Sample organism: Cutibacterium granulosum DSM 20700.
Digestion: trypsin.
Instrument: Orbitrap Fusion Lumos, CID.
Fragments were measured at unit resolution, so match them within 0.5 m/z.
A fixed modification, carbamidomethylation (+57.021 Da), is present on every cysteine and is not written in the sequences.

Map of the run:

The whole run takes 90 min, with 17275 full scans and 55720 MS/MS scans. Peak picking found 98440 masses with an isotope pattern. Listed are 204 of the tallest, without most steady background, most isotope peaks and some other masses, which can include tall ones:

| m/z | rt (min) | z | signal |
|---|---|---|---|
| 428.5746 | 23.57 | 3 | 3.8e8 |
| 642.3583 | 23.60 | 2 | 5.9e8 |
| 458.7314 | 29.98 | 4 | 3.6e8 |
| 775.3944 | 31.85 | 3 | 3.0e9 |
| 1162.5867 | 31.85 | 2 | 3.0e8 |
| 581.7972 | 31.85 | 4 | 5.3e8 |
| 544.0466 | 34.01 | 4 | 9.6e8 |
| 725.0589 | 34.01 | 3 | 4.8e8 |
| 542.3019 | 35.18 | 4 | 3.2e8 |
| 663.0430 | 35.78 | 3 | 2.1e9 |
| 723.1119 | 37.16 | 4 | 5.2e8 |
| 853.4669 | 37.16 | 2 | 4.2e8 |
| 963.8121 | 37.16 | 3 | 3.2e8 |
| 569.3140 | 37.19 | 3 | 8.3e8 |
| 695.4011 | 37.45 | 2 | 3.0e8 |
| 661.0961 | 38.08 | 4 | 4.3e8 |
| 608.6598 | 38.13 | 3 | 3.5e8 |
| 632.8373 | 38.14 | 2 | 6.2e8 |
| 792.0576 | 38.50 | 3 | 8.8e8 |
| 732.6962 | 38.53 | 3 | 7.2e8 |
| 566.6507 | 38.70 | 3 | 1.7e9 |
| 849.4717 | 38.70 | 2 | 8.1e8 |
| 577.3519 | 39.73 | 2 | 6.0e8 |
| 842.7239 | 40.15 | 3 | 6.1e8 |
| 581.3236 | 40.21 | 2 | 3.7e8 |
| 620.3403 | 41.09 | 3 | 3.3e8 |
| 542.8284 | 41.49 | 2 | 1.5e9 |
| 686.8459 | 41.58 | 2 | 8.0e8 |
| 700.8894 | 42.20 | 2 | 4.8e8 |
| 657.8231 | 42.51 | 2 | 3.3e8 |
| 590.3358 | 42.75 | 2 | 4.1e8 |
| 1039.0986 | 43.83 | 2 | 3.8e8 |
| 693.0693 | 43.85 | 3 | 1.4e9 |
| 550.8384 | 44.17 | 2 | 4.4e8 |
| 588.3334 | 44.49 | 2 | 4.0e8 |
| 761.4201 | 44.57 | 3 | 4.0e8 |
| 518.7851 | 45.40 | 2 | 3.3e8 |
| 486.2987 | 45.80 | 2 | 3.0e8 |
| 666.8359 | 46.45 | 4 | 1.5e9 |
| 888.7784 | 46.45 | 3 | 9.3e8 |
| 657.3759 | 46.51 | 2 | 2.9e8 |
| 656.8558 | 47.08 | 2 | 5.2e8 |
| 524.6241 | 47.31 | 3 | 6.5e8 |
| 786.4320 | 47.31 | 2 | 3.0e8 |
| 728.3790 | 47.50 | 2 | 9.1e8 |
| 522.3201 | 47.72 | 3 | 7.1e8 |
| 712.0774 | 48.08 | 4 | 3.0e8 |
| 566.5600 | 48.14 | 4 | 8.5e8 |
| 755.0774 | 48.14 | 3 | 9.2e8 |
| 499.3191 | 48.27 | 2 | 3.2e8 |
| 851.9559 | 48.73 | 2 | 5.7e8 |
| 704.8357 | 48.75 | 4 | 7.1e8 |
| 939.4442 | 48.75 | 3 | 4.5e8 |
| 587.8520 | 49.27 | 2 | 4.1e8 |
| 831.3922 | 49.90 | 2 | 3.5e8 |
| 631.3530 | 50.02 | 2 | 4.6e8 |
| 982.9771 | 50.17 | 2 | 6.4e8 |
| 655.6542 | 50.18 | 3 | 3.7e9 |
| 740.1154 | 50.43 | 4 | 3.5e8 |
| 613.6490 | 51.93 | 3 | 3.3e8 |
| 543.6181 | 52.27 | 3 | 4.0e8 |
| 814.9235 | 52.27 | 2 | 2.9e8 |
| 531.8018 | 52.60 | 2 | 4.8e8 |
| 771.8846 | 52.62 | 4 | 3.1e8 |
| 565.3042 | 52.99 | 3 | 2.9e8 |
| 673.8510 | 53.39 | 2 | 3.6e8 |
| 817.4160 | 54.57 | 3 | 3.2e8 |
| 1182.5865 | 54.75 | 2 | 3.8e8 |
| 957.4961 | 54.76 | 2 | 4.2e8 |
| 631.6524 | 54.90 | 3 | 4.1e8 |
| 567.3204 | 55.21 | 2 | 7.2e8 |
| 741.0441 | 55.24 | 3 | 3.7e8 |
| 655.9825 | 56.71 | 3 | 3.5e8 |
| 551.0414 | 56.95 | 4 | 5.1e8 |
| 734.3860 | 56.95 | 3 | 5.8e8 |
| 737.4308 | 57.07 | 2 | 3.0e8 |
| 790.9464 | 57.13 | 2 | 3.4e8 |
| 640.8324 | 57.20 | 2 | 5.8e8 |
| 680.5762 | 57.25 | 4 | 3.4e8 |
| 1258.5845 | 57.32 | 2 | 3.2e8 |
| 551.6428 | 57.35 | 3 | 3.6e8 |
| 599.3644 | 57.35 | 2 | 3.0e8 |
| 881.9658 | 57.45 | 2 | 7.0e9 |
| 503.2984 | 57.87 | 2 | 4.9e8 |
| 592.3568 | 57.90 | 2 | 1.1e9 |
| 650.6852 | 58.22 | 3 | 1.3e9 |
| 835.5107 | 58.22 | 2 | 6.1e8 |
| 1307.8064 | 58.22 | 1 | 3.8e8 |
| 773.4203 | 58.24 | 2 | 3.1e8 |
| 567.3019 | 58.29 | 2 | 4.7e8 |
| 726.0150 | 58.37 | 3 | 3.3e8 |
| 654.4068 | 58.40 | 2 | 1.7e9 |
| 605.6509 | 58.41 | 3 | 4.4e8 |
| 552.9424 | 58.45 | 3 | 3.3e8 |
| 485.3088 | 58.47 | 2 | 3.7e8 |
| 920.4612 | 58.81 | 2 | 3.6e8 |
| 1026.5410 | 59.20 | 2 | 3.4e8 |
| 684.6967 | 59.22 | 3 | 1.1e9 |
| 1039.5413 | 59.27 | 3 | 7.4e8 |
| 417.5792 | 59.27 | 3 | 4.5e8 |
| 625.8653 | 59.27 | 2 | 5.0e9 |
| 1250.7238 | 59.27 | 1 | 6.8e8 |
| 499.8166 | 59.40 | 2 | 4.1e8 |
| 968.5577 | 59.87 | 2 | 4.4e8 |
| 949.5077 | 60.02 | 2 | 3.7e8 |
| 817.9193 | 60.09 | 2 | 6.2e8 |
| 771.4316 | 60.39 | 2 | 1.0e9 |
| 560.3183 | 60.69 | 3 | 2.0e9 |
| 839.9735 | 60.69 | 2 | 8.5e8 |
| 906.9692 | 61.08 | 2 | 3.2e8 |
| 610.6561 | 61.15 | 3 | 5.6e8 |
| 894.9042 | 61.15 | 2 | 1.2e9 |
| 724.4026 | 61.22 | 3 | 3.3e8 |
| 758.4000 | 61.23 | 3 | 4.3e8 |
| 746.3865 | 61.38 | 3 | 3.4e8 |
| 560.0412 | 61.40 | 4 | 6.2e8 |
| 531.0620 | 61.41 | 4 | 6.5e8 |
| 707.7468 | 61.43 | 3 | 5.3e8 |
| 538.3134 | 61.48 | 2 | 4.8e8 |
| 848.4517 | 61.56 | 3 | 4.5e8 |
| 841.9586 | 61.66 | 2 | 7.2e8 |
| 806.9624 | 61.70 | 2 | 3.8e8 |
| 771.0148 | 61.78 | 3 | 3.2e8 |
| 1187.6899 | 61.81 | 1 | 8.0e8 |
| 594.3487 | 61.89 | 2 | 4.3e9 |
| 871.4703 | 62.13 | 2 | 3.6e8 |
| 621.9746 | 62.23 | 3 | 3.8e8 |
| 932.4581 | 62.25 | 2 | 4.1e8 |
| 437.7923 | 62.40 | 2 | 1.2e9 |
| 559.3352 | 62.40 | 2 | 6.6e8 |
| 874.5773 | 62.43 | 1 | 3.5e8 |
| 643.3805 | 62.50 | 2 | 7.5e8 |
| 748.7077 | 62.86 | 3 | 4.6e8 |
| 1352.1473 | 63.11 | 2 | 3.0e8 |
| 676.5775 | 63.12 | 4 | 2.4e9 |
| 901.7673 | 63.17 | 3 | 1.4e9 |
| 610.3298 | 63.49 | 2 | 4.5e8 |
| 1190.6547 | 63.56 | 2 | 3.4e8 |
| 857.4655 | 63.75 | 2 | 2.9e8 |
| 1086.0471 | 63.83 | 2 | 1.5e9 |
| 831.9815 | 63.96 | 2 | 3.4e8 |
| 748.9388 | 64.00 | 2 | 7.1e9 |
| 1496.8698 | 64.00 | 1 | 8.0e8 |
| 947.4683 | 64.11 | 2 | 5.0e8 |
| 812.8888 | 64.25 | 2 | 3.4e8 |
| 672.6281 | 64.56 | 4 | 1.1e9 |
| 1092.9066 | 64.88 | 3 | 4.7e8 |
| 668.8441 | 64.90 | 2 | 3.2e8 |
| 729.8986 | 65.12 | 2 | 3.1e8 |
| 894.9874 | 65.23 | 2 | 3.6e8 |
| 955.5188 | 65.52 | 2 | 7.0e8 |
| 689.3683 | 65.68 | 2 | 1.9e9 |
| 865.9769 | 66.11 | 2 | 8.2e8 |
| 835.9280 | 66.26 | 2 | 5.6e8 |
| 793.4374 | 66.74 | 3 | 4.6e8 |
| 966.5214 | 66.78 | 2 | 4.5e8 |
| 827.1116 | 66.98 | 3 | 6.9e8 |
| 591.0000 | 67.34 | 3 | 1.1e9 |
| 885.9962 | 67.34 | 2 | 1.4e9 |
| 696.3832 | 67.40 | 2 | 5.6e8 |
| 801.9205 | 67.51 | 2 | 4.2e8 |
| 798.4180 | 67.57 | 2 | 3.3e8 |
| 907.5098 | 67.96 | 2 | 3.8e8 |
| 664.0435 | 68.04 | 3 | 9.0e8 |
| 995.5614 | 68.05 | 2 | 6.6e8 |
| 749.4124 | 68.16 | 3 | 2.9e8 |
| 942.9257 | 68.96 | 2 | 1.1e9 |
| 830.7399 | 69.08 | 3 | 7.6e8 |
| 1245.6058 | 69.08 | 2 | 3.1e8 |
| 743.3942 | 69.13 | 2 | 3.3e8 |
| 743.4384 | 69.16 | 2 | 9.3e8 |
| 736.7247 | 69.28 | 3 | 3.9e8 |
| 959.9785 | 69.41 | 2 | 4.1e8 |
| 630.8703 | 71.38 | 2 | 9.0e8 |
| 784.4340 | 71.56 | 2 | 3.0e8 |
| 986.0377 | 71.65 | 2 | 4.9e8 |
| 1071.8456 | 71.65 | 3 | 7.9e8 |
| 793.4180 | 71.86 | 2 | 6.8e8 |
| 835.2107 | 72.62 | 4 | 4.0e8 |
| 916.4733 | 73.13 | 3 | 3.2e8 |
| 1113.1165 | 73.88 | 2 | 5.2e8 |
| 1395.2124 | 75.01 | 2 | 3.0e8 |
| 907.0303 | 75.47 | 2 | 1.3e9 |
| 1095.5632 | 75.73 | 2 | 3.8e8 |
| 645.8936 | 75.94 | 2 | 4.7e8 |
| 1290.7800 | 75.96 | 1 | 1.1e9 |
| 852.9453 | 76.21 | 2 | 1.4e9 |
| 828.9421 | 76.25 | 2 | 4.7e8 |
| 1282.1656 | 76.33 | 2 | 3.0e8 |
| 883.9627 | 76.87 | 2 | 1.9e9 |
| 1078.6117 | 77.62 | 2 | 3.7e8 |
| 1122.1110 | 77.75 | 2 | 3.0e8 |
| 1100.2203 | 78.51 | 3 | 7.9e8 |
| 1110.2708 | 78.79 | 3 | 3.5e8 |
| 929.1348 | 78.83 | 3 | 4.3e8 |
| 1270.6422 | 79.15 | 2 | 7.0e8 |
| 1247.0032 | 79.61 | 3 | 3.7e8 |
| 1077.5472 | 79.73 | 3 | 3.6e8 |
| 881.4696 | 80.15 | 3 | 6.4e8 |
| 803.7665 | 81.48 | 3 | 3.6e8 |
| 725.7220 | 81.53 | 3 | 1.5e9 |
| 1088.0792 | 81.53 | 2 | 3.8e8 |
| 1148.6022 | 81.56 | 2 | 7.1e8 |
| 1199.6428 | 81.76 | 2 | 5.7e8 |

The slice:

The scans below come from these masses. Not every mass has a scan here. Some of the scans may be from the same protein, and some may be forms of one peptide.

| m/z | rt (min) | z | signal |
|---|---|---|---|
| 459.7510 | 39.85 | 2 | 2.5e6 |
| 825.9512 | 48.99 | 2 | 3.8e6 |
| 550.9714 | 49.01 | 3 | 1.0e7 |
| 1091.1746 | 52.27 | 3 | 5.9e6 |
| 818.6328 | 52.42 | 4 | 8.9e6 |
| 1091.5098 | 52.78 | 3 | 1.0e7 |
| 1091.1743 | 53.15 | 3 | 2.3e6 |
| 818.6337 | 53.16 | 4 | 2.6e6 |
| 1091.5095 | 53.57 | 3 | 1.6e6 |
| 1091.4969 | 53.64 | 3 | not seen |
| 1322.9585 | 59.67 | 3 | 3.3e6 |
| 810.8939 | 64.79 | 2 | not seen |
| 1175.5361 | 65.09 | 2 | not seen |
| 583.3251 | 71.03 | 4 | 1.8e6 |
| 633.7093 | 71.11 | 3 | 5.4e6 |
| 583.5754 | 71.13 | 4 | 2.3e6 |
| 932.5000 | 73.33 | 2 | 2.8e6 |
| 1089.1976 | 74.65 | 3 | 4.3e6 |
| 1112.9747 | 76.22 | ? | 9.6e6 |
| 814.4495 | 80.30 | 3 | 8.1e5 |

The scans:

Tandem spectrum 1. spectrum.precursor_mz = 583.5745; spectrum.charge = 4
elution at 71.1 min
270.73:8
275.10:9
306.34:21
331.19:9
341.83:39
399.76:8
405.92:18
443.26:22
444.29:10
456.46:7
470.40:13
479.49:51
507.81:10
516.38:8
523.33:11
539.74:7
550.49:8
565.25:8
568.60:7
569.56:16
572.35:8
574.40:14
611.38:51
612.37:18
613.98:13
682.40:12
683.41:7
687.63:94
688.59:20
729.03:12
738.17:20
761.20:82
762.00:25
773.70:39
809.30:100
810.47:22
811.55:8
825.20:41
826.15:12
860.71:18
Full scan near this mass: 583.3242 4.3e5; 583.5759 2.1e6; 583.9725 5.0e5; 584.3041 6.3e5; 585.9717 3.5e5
Peak annotations: 399.76 (y7(2+)), 456.46 (y8(2+)), 613.98 (y11(2+)), 687.63 (y12(2+)), 761.20 (y13(2+)), 507.81 (y13(3+)), 825.20 (y14(2+)), 550.49 (y14(3+)), 860.71 (y15(2+)), 574.40 (y15(3+)), 443.26 (b5), 270.73 (b6(2+)), 611.38 (b7), 306.34 (b7(2+)), 682.40 (b8), 341.83 (b8(2+)), 405.92 (b9(2+)), 479.49 (b10(2+)), 523.33 (b6-NH3 or y4-H2O), 612.37 (b7 isotope)
Best candidate: RATGGPAAQFFDSLLGLSLRPR with an M+1 precursor (fairly confident)
Source protein: Putative hydrolase (H641_02177, U1GM97)

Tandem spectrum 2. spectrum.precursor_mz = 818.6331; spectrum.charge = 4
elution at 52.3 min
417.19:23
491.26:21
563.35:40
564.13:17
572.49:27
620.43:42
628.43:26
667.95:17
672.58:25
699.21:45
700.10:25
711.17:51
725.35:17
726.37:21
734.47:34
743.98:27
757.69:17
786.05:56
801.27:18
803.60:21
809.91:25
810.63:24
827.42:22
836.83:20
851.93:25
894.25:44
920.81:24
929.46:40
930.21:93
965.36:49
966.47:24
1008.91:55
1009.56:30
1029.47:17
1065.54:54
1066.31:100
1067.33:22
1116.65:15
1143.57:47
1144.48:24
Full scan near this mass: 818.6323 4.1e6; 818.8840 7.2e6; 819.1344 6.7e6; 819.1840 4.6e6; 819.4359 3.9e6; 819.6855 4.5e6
Peak annotations: 757.69 (y15(2+)), 786.05 (y16(2+)), 836.83 (y17(2+)), 894.25 (y18(2+)), 929.46 (y19(2+)), 965.36 (y20(2+)), 1008.91 (y21(2+)), 1029.47 (b10), 1143.57 (b11), 572.49 (b11(2+)), 672.58 (b13(2+)), 827.42 (y17-H2O(2+)), 801.27 (b16(2+) or a8), 1144.48 (b11 isotope)
Best candidate: SMTTGDHVSINLSAADTGDGLVGFQGDGAHGQR (fairly confident)
Source protein: Beta sliding clamp (L860_06145, A0A9X5R0Y5)

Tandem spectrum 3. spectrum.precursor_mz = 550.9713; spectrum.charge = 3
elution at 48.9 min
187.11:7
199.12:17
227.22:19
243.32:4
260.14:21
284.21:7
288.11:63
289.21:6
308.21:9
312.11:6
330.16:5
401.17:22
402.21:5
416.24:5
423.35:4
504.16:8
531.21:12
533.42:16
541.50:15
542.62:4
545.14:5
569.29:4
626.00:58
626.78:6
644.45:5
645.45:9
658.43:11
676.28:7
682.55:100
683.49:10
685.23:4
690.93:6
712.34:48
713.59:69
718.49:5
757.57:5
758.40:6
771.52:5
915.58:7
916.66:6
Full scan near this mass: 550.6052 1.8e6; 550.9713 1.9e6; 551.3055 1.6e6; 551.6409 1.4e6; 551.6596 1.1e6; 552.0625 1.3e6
Peak annotations: 504.16 (y4), 626.00 (y11(2+)), 682.55 (y12(2+)), 288.11 (b2), 401.17 (b3), 712.34 (y6-H2O), 260.14 (a2), 545.14 (precursor-H2O(3+)), 402.21 (b3 isotope)
Best candidate: TWLPSHAQLIEVTR (fairly confident)
Source protein: Putative hydrolase (H641_02177, U1GM97)

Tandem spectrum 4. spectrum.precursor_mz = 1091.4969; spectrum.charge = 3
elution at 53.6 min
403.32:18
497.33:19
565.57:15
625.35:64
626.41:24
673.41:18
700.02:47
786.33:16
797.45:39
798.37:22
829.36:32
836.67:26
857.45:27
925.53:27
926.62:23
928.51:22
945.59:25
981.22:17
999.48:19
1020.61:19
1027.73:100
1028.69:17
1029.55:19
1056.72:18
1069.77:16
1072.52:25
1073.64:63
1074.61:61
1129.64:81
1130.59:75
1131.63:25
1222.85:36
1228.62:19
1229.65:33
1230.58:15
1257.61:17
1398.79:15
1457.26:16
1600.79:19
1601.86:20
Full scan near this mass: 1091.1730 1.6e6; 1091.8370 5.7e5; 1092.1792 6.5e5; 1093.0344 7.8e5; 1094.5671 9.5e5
Peak annotations: 497.33 (y4), 625.35 (y6), 797.45 (y8), 925.53 (y9), 1072.52 (y10), 1129.64 (y11), 565.57 (y11(2+)), 1228.62 (y12), 1398.79 (y14), 700.02 (y14(2+)), 836.67 (y17(2+)), 1222.85 (y25(2+)), 829.36 (b8), 1029.55 (b10), 1257.61 (b12), 1457.26 (b30(2+)), 999.48 (y21-H2O(2+)), 403.32 (b4-H2O), 1229.65 (b25-H2O(2+) or a12), 626.41 (y6 isotope), 798.37 (y8 isotope)
Best candidate: SMTTGDHVSIN(deam)LSAADTGDGLVGFQGDGAHGQR (tentative); else SMTTGDHVSINLSAADTGDGLVGFQ(deam)GDGAHGQR (doubtful)
Localization is not certain.
Source protein: Beta sliding clamp (L860_06145, A0A9X5R0Y5), if the peptide is right

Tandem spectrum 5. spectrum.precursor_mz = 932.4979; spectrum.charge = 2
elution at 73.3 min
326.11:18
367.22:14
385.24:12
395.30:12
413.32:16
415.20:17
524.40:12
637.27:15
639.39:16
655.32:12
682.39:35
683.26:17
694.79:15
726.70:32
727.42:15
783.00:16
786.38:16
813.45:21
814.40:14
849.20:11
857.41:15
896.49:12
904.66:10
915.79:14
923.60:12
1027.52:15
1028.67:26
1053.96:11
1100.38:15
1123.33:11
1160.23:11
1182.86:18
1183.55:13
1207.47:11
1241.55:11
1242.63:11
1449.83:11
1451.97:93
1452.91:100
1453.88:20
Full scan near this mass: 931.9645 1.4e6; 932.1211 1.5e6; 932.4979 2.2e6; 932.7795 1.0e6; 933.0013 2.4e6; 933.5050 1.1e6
Peak annotations: 415.20 (y4), 682.39 (y7), 813.45 (y8), 1027.52 (y10), 1241.55 (y12), 1451.97 (y14), 726.70 (y14(2+)), 783.00 (y15(2+)), 413.32 (b4), 1449.83 (b14), 395.30 (b4-H2O), 385.24 (a4), 923.60 (precursor-H2O(2+)), 683.26 (y7 isotope), 814.40 (y8 isotope), 1452.91 (y14 isotope)
Best candidate: ELGIPIDVVDMPGIGPNK (fairly confident)
Source protein: Transcriptional regulator, DeoR family protein (H641_02488, U1F1B3)

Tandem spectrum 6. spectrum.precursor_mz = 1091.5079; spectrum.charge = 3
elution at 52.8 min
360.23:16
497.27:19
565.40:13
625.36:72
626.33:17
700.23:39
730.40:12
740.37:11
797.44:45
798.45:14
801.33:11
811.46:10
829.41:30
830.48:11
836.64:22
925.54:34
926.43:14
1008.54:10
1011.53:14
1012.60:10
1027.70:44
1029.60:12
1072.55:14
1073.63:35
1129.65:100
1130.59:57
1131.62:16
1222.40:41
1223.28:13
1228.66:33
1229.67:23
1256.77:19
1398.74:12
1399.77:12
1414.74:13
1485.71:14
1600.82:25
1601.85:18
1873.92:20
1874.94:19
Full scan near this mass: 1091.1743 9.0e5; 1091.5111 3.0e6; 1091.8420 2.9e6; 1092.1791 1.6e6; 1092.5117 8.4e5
Peak annotations: 360.23 (y3), 497.27 (y4), 625.36 (y6), 740.37 (y7), 797.44 (y8), 925.54 (y9), 1072.55 (y10), 1129.65 (y11), 565.40 (y11(2+)), 1228.66 (y12), 1398.74 (y14), 700.23 (y14(2+)), 836.64 (y17(2+)), 1008.54 (y21(2+)), 1222.40 (y25(2+)), 730.40 (b7), 829.41 (b8), 1029.60 (b10), 1256.77 (b12), 1414.74 (b14), 1600.82 (b16), 1873.92 (b19), 811.46 (b8-H2O), 1011.53 (b10-H2O), 801.33 (b16(2+) or a8), 626.33 (y6 isotope), 798.45 (y8 isotope), 830.48 (b8 isotope), 926.43 (y9 isotope), 1012.60 (b10-H2O isotope), 1130.59 (y11 isotope), 1229.67 (y12 isotope), 1399.77 (y14 isotope), 1601.85 (b16 isotope), 1874.94 (b19 isotope)
Best candidate: SMTTGDHVSINLSAADTGDGLVGFQGDGAHGQR with an M+1 precursor (fairly confident)
Source protein: Beta sliding clamp (L860_06145, A0A9X5R0Y5)

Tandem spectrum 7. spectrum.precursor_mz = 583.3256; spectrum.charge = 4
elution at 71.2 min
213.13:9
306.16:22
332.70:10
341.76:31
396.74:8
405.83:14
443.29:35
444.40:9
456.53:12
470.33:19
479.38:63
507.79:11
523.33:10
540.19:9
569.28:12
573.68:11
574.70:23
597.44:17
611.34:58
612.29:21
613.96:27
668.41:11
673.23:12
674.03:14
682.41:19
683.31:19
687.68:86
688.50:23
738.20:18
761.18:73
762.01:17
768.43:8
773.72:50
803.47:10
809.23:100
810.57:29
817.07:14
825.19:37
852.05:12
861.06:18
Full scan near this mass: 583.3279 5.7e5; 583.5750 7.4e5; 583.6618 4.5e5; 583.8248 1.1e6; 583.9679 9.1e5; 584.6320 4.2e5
Peak annotations: 456.53 (y8(2+)), 613.96 (y11(2+)), 687.68 (y12(2+)), 761.18 (y13(2+)), 507.79 (y13(3+)), 825.19 (y14(2+)), 668.41 (y19(3+)), 443.29 (b5), 540.19 (b6), 611.34 (b7), 306.16 (b7(2+)), 682.41 (b8), 341.76 (b8(2+)), 810.57 (b9), 405.83 (b9(2+)), 479.38 (b10(2+)), 523.33 (b6-NH3 or y4-H2O), 444.40 (b5 isotope), 612.29 (b7 isotope)
Best candidate: RATGGPAAQFFDSLLGLSLRPR (fairly confident)
Source protein: Putative hydrolase (H641_02177, U1GM97)

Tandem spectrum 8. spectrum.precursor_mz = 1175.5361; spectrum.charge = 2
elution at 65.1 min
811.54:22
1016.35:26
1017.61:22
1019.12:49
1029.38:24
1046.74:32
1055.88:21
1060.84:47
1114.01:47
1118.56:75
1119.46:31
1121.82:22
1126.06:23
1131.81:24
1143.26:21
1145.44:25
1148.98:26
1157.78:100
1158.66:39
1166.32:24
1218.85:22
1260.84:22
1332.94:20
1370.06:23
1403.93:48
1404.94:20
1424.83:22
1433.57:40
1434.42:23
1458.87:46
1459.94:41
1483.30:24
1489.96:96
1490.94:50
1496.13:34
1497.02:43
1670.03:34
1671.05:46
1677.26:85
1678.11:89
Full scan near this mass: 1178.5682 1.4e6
Peak annotations: none made
Best candidate: unassigned

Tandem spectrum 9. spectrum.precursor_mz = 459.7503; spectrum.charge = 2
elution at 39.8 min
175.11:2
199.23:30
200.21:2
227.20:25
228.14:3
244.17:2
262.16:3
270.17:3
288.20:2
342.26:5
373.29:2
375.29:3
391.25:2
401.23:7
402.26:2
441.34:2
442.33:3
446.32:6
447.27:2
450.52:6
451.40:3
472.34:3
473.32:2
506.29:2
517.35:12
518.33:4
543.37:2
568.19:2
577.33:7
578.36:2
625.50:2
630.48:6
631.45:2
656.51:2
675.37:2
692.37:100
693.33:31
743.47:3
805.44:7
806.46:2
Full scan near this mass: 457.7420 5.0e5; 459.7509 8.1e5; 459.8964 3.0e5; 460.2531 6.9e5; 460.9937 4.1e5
Peak annotations: 244.17 (y2), 391.25 (y3), 577.33 (y5), 692.37 (y6), 805.44 (y7), 227.20 (b2), 342.26 (b3), 373.29 (y3-H2O), 199.23 (a2), 578.36 (y5 isotope), 693.33 (y6 isotope), 806.46 (y7 isotope)
Best candidate: LLDGEFPK (confident)
Source protein: Beta sliding clamp (L860_06145, A0A9X5R0Y5)

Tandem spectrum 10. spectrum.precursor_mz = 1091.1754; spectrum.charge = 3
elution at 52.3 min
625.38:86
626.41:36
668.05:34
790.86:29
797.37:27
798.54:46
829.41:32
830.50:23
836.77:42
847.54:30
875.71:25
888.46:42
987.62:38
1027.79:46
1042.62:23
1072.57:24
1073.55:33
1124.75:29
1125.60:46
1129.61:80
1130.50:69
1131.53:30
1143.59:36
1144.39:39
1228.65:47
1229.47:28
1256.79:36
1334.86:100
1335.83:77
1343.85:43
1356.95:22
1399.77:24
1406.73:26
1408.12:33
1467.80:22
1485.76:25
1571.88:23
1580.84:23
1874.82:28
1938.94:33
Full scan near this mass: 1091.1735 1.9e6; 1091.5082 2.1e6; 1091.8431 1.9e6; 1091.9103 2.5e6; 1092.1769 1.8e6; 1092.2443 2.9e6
Peak annotations: 625.38 (y6), 797.37 (y8), 1072.57 (y10), 1129.61 (y11), 1228.65 (y12), 836.77 (y17(2+)), 829.41 (b8), 1143.59 (b11), 1256.79 (b12), 1485.76 (b15), 1125.60 (b11-H2O), 1343.85 (b28-H2O(2+) or b13), 1467.80 (b15-H2O or y30-H2O(2+)), 626.41 (y6 isotope), 1130.50 (y11 isotope), 1229.47 (y12 isotope)
Best candidate: SMTTGDHVSINLSAADTGDGLVGFQGDGAHGQR (fairly confident)
Source protein: Beta sliding clamp (L860_06145, A0A9X5R0Y5)

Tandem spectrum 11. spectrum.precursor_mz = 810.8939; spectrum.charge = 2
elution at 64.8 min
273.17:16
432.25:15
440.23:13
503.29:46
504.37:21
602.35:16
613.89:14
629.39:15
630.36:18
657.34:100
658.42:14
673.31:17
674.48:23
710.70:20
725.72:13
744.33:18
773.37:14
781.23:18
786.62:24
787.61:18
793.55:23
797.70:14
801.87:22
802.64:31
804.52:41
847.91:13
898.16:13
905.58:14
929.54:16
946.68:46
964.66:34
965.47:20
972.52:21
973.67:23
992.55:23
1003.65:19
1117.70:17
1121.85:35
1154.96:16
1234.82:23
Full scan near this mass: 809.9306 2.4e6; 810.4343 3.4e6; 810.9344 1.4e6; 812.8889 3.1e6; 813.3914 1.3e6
Peak annotations: 657.34 (y5), 804.52 (y6), 905.58 (y7), 992.55 (y8), 1121.85 (y9), 1234.82 (y10), 629.39 (b5), 964.66 (b8), 946.68 (b8-H2O), 801.87 (precursor-H2O(2+)), 658.42 (y5 isotope), 965.47 (b8 isotope)
Best candidate: AEWIESTFPAWQR (confident)
Source protein: Putative hydrolase (H641_02177, U1GM97)

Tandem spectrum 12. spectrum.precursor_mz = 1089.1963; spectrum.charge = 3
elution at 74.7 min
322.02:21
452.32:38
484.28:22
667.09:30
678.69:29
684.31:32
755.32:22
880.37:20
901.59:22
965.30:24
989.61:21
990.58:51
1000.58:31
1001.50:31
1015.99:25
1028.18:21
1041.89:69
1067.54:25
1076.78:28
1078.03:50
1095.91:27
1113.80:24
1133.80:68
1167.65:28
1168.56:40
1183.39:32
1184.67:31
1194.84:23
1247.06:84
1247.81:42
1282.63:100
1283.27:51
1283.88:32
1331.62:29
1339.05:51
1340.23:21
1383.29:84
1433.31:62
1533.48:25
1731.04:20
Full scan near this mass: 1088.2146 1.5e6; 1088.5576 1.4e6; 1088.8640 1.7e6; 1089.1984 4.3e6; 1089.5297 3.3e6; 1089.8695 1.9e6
Peak annotations: none made
Best candidate: none found

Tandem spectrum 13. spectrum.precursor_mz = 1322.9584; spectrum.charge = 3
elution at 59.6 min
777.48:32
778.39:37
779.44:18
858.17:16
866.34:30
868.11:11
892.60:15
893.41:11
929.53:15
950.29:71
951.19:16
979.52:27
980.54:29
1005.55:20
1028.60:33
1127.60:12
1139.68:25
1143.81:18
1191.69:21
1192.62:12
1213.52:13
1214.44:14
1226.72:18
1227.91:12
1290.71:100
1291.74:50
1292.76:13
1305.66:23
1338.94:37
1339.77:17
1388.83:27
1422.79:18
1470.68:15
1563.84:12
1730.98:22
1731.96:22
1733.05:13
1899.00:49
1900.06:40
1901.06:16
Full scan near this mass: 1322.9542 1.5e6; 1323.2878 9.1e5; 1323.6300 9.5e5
Peak annotations: none made
Best candidate: none found

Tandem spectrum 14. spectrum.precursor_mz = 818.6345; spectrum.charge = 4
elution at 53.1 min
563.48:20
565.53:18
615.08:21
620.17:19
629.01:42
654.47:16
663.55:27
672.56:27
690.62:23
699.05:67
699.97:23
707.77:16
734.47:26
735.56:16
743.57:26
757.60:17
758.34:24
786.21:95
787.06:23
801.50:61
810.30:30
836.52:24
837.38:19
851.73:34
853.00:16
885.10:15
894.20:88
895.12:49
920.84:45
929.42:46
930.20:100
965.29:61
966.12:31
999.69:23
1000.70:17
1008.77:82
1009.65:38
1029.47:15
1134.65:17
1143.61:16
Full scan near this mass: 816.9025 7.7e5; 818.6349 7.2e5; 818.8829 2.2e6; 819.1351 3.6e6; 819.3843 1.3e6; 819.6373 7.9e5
Same precursor as scan 2. Recurring here: scan 2's b11, b13(2+), y15(2+), y17(2+), y18(2+), y19(2+), y20(2+) and y21(2+).
Peak annotations: 565.53 (y11(2+)), 615.08 (y12(2+)), 757.60 (y15(2+)), 836.52 (y17(2+)), 894.20 (y18(2+)), 929.42 (y19(2+)), 965.29 (y20(2+)), 1008.77 (y21(2+)), 1029.47 (b10), 1143.61 (b11), 629.01 (b12(2+)), 672.56 (b13(2+)), 707.77 (b14(2+)), 743.57 (b15(2+)), 851.73 (b17(2+)), 786.21 (y16(2+) or y24(3+))
Best candidate: SMTTGDHVSINLSAADTGDGLVGFQGDGAHGQR (fairly confident)
Source protein: Beta sliding clamp (L860_06145, A0A9X5R0Y5)

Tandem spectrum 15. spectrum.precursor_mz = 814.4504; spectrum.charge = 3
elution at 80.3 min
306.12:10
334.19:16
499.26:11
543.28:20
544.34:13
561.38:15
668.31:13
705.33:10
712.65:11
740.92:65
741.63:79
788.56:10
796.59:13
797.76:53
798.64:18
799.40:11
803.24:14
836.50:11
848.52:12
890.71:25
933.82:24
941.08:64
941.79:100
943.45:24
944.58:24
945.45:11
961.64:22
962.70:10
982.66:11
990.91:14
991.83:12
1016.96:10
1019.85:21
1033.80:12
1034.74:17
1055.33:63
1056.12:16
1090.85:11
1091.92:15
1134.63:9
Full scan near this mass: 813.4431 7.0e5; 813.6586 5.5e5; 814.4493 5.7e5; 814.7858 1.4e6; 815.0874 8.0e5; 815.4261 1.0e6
Peak annotations: 788.56 (y6), 712.65 (y12(2+)), 740.92 (y13(2+)), 797.76 (y14(2+)), 890.71 (y15(2+)), 941.08 (y16(2+)), 990.91 (y17(2+)), 561.38 (b5), 848.52 (b7), 961.64 (b8), 944.58 (b8-NH3), 543.28 (b5-H2O or y9(2+)), 945.45 (b8-NH3 isotope), 962.70 (b8 isotope)
Best candidate: LFNSVTWLGPQLLALIEHYAR (confident)
Source protein: Putative hydrolase (H641_02177, U1GM97)

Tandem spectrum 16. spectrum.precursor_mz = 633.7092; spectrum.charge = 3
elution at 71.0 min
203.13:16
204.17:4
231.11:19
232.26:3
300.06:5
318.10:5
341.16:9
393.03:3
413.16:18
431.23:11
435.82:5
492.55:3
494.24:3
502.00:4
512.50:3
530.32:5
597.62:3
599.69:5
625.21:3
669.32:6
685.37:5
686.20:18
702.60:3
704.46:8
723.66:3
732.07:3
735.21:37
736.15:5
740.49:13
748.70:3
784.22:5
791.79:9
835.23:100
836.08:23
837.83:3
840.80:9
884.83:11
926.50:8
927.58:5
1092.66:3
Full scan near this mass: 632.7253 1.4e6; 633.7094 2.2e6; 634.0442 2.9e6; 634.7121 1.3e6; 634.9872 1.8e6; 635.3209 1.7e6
Peak annotations: 435.82 (y7(2+)), 599.69 (y10(2+)), 735.21 (y13(2+)), 791.79 (y14(2+)), 835.23 (y15(2+)), 884.83 (y16(2+)), 231.11 (b2), 318.10 (b3), 431.23 (b4), 530.32 (b5), 300.06 (b3-H2O), 413.16 (b4-H2O), 203.13 (a2)
Best candidate: MVSLVTALLTTDRPLLR (fairly confident)
Source protein: Transcriptional regulator, DeoR family protein (H641_02488, U1F1B3)

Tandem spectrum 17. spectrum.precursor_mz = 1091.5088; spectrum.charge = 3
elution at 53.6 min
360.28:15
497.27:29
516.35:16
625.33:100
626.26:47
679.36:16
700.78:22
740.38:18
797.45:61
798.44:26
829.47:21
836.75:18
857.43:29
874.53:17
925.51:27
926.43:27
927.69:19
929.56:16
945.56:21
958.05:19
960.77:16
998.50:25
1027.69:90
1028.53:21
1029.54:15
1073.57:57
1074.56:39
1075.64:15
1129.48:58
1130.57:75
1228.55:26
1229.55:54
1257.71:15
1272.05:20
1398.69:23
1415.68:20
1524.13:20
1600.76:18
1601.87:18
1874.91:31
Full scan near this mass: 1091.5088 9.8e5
Peak annotations: 360.28 (y3), 497.27 (y4), 625.33 (y6), 740.38 (y7), 797.45 (y8), 925.51 (y9), 1129.48 (y11), 1228.55 (y12), 1398.69 (y14), 836.75 (y17(2+)), 929.56 (y19(2+)), 1272.05 (y26(2+)), 829.47 (b8), 1600.76 (b16), 1257.71 (b26-H2O(2+)), 1229.55 (b25-H2O(2+) or b25-NH3(2+)), 626.26 (y6 isotope), 798.44 (y8 isotope), 1601.87 (b16 isotope)
Best candidate: SMTTGDHVSINLSAADTGDGLVGFQGDGAHGQR with an M+1 precursor (leaning); else SMTTGDHVSIN(deam)LSAADTGDGLVGFQGDGAHGQR (doubtful)
Source protein: Beta sliding clamp (L860_06145, A0A9X5R0Y5)

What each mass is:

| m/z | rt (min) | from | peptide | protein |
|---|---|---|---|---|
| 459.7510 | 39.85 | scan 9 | LLDGEFPK | Beta sliding clamp (A0A9X5R0Y5) |
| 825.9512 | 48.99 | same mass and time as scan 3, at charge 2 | TWLPSHAQLIEVTR | Putative hydrolase (U1GM97) |
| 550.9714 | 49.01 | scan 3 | TWLPSHAQLIEVTR | Putative hydrolase (U1GM97) |
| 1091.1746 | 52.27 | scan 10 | SMTTGDHVSINLSAADTGDGLVGFQGDGAHGQR | Beta sliding clamp (A0A9X5R0Y5) |
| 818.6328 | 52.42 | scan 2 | SMTTGDHVSINLSAADTGDGLVGFQGDGAHGQR | Beta sliding clamp (A0A9X5R0Y5) |
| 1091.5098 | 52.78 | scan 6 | SMTTGDHVSINLSAADTGDGLVGFQGDGAHGQR with an M+1 precursor | Beta sliding clamp (A0A9X5R0Y5) |
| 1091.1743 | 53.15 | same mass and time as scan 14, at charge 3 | SMTTGDHVSINLSAADTGDGLVGFQGDGAHGQR | Beta sliding clamp (A0A9X5R0Y5) |
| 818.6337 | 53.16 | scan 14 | SMTTGDHVSINLSAADTGDGLVGFQGDGAHGQR | Beta sliding clamp (A0A9X5R0Y5) |
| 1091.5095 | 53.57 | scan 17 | SMTTGDHVSINLSAADTGDGLVGFQGDGAHGQR with an M+1 precursor (modification uncertain) | Beta sliding clamp (A0A9X5R0Y5) |
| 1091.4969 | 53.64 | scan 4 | SMTTGDHVSIN(deam)LSAADTGDGLVGFQGDGAHGQR (uncertain) | Beta sliding clamp (A0A9X5R0Y5), if the peptide is right |
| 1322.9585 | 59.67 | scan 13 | not assigned | - |
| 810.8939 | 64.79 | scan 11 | AEWIESTFPAWQR | Putative hydrolase (U1GM97) |
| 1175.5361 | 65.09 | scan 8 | not assigned | - |
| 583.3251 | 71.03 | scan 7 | RATGGPAAQFFDSLLGLSLRPR | Putative hydrolase (U1GM97) |
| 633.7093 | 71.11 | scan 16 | MVSLVTALLTTDRPLLR | Transcriptional regulator, DeoR family protein (U1F1B3) |
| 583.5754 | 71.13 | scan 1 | RATGGPAAQFFDSLLGLSLRPR with an M+1 precursor | Putative hydrolase (U1GM97) |
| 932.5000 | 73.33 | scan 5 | ELGIPIDVVDMPGIGPNK | Transcriptional regulator, DeoR family protein (U1F1B3) |
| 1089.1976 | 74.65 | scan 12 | not assigned | - |
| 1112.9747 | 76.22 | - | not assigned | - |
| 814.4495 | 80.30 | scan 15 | LFNSVTWLGPQLLALIEHYAR | Putative hydrolase (U1GM97) |

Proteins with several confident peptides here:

- Scans 1, 3, 7, 11 and 15: 4 peptides of Putative hydrolase (H641_02177, U1GM97). These scans cover residues 145-157, 271-291, 365-378 and 381-402 of its 477 residues.
- Scans 2, 6, 9, 10, 14 and 17: 2 peptides of Beta sliding clamp (L860_06145, A0A9X5R0Y5). These scans cover residues 205-237 and 243-250 of its 386 residues. Scan 4 may belong here too.
- Scans 5 and 16: 2 peptides of Transcriptional regulator, DeoR family protein (H641_02488, U1F1B3). These scans cover residues 9-25 and 56-73 of its 365 residues.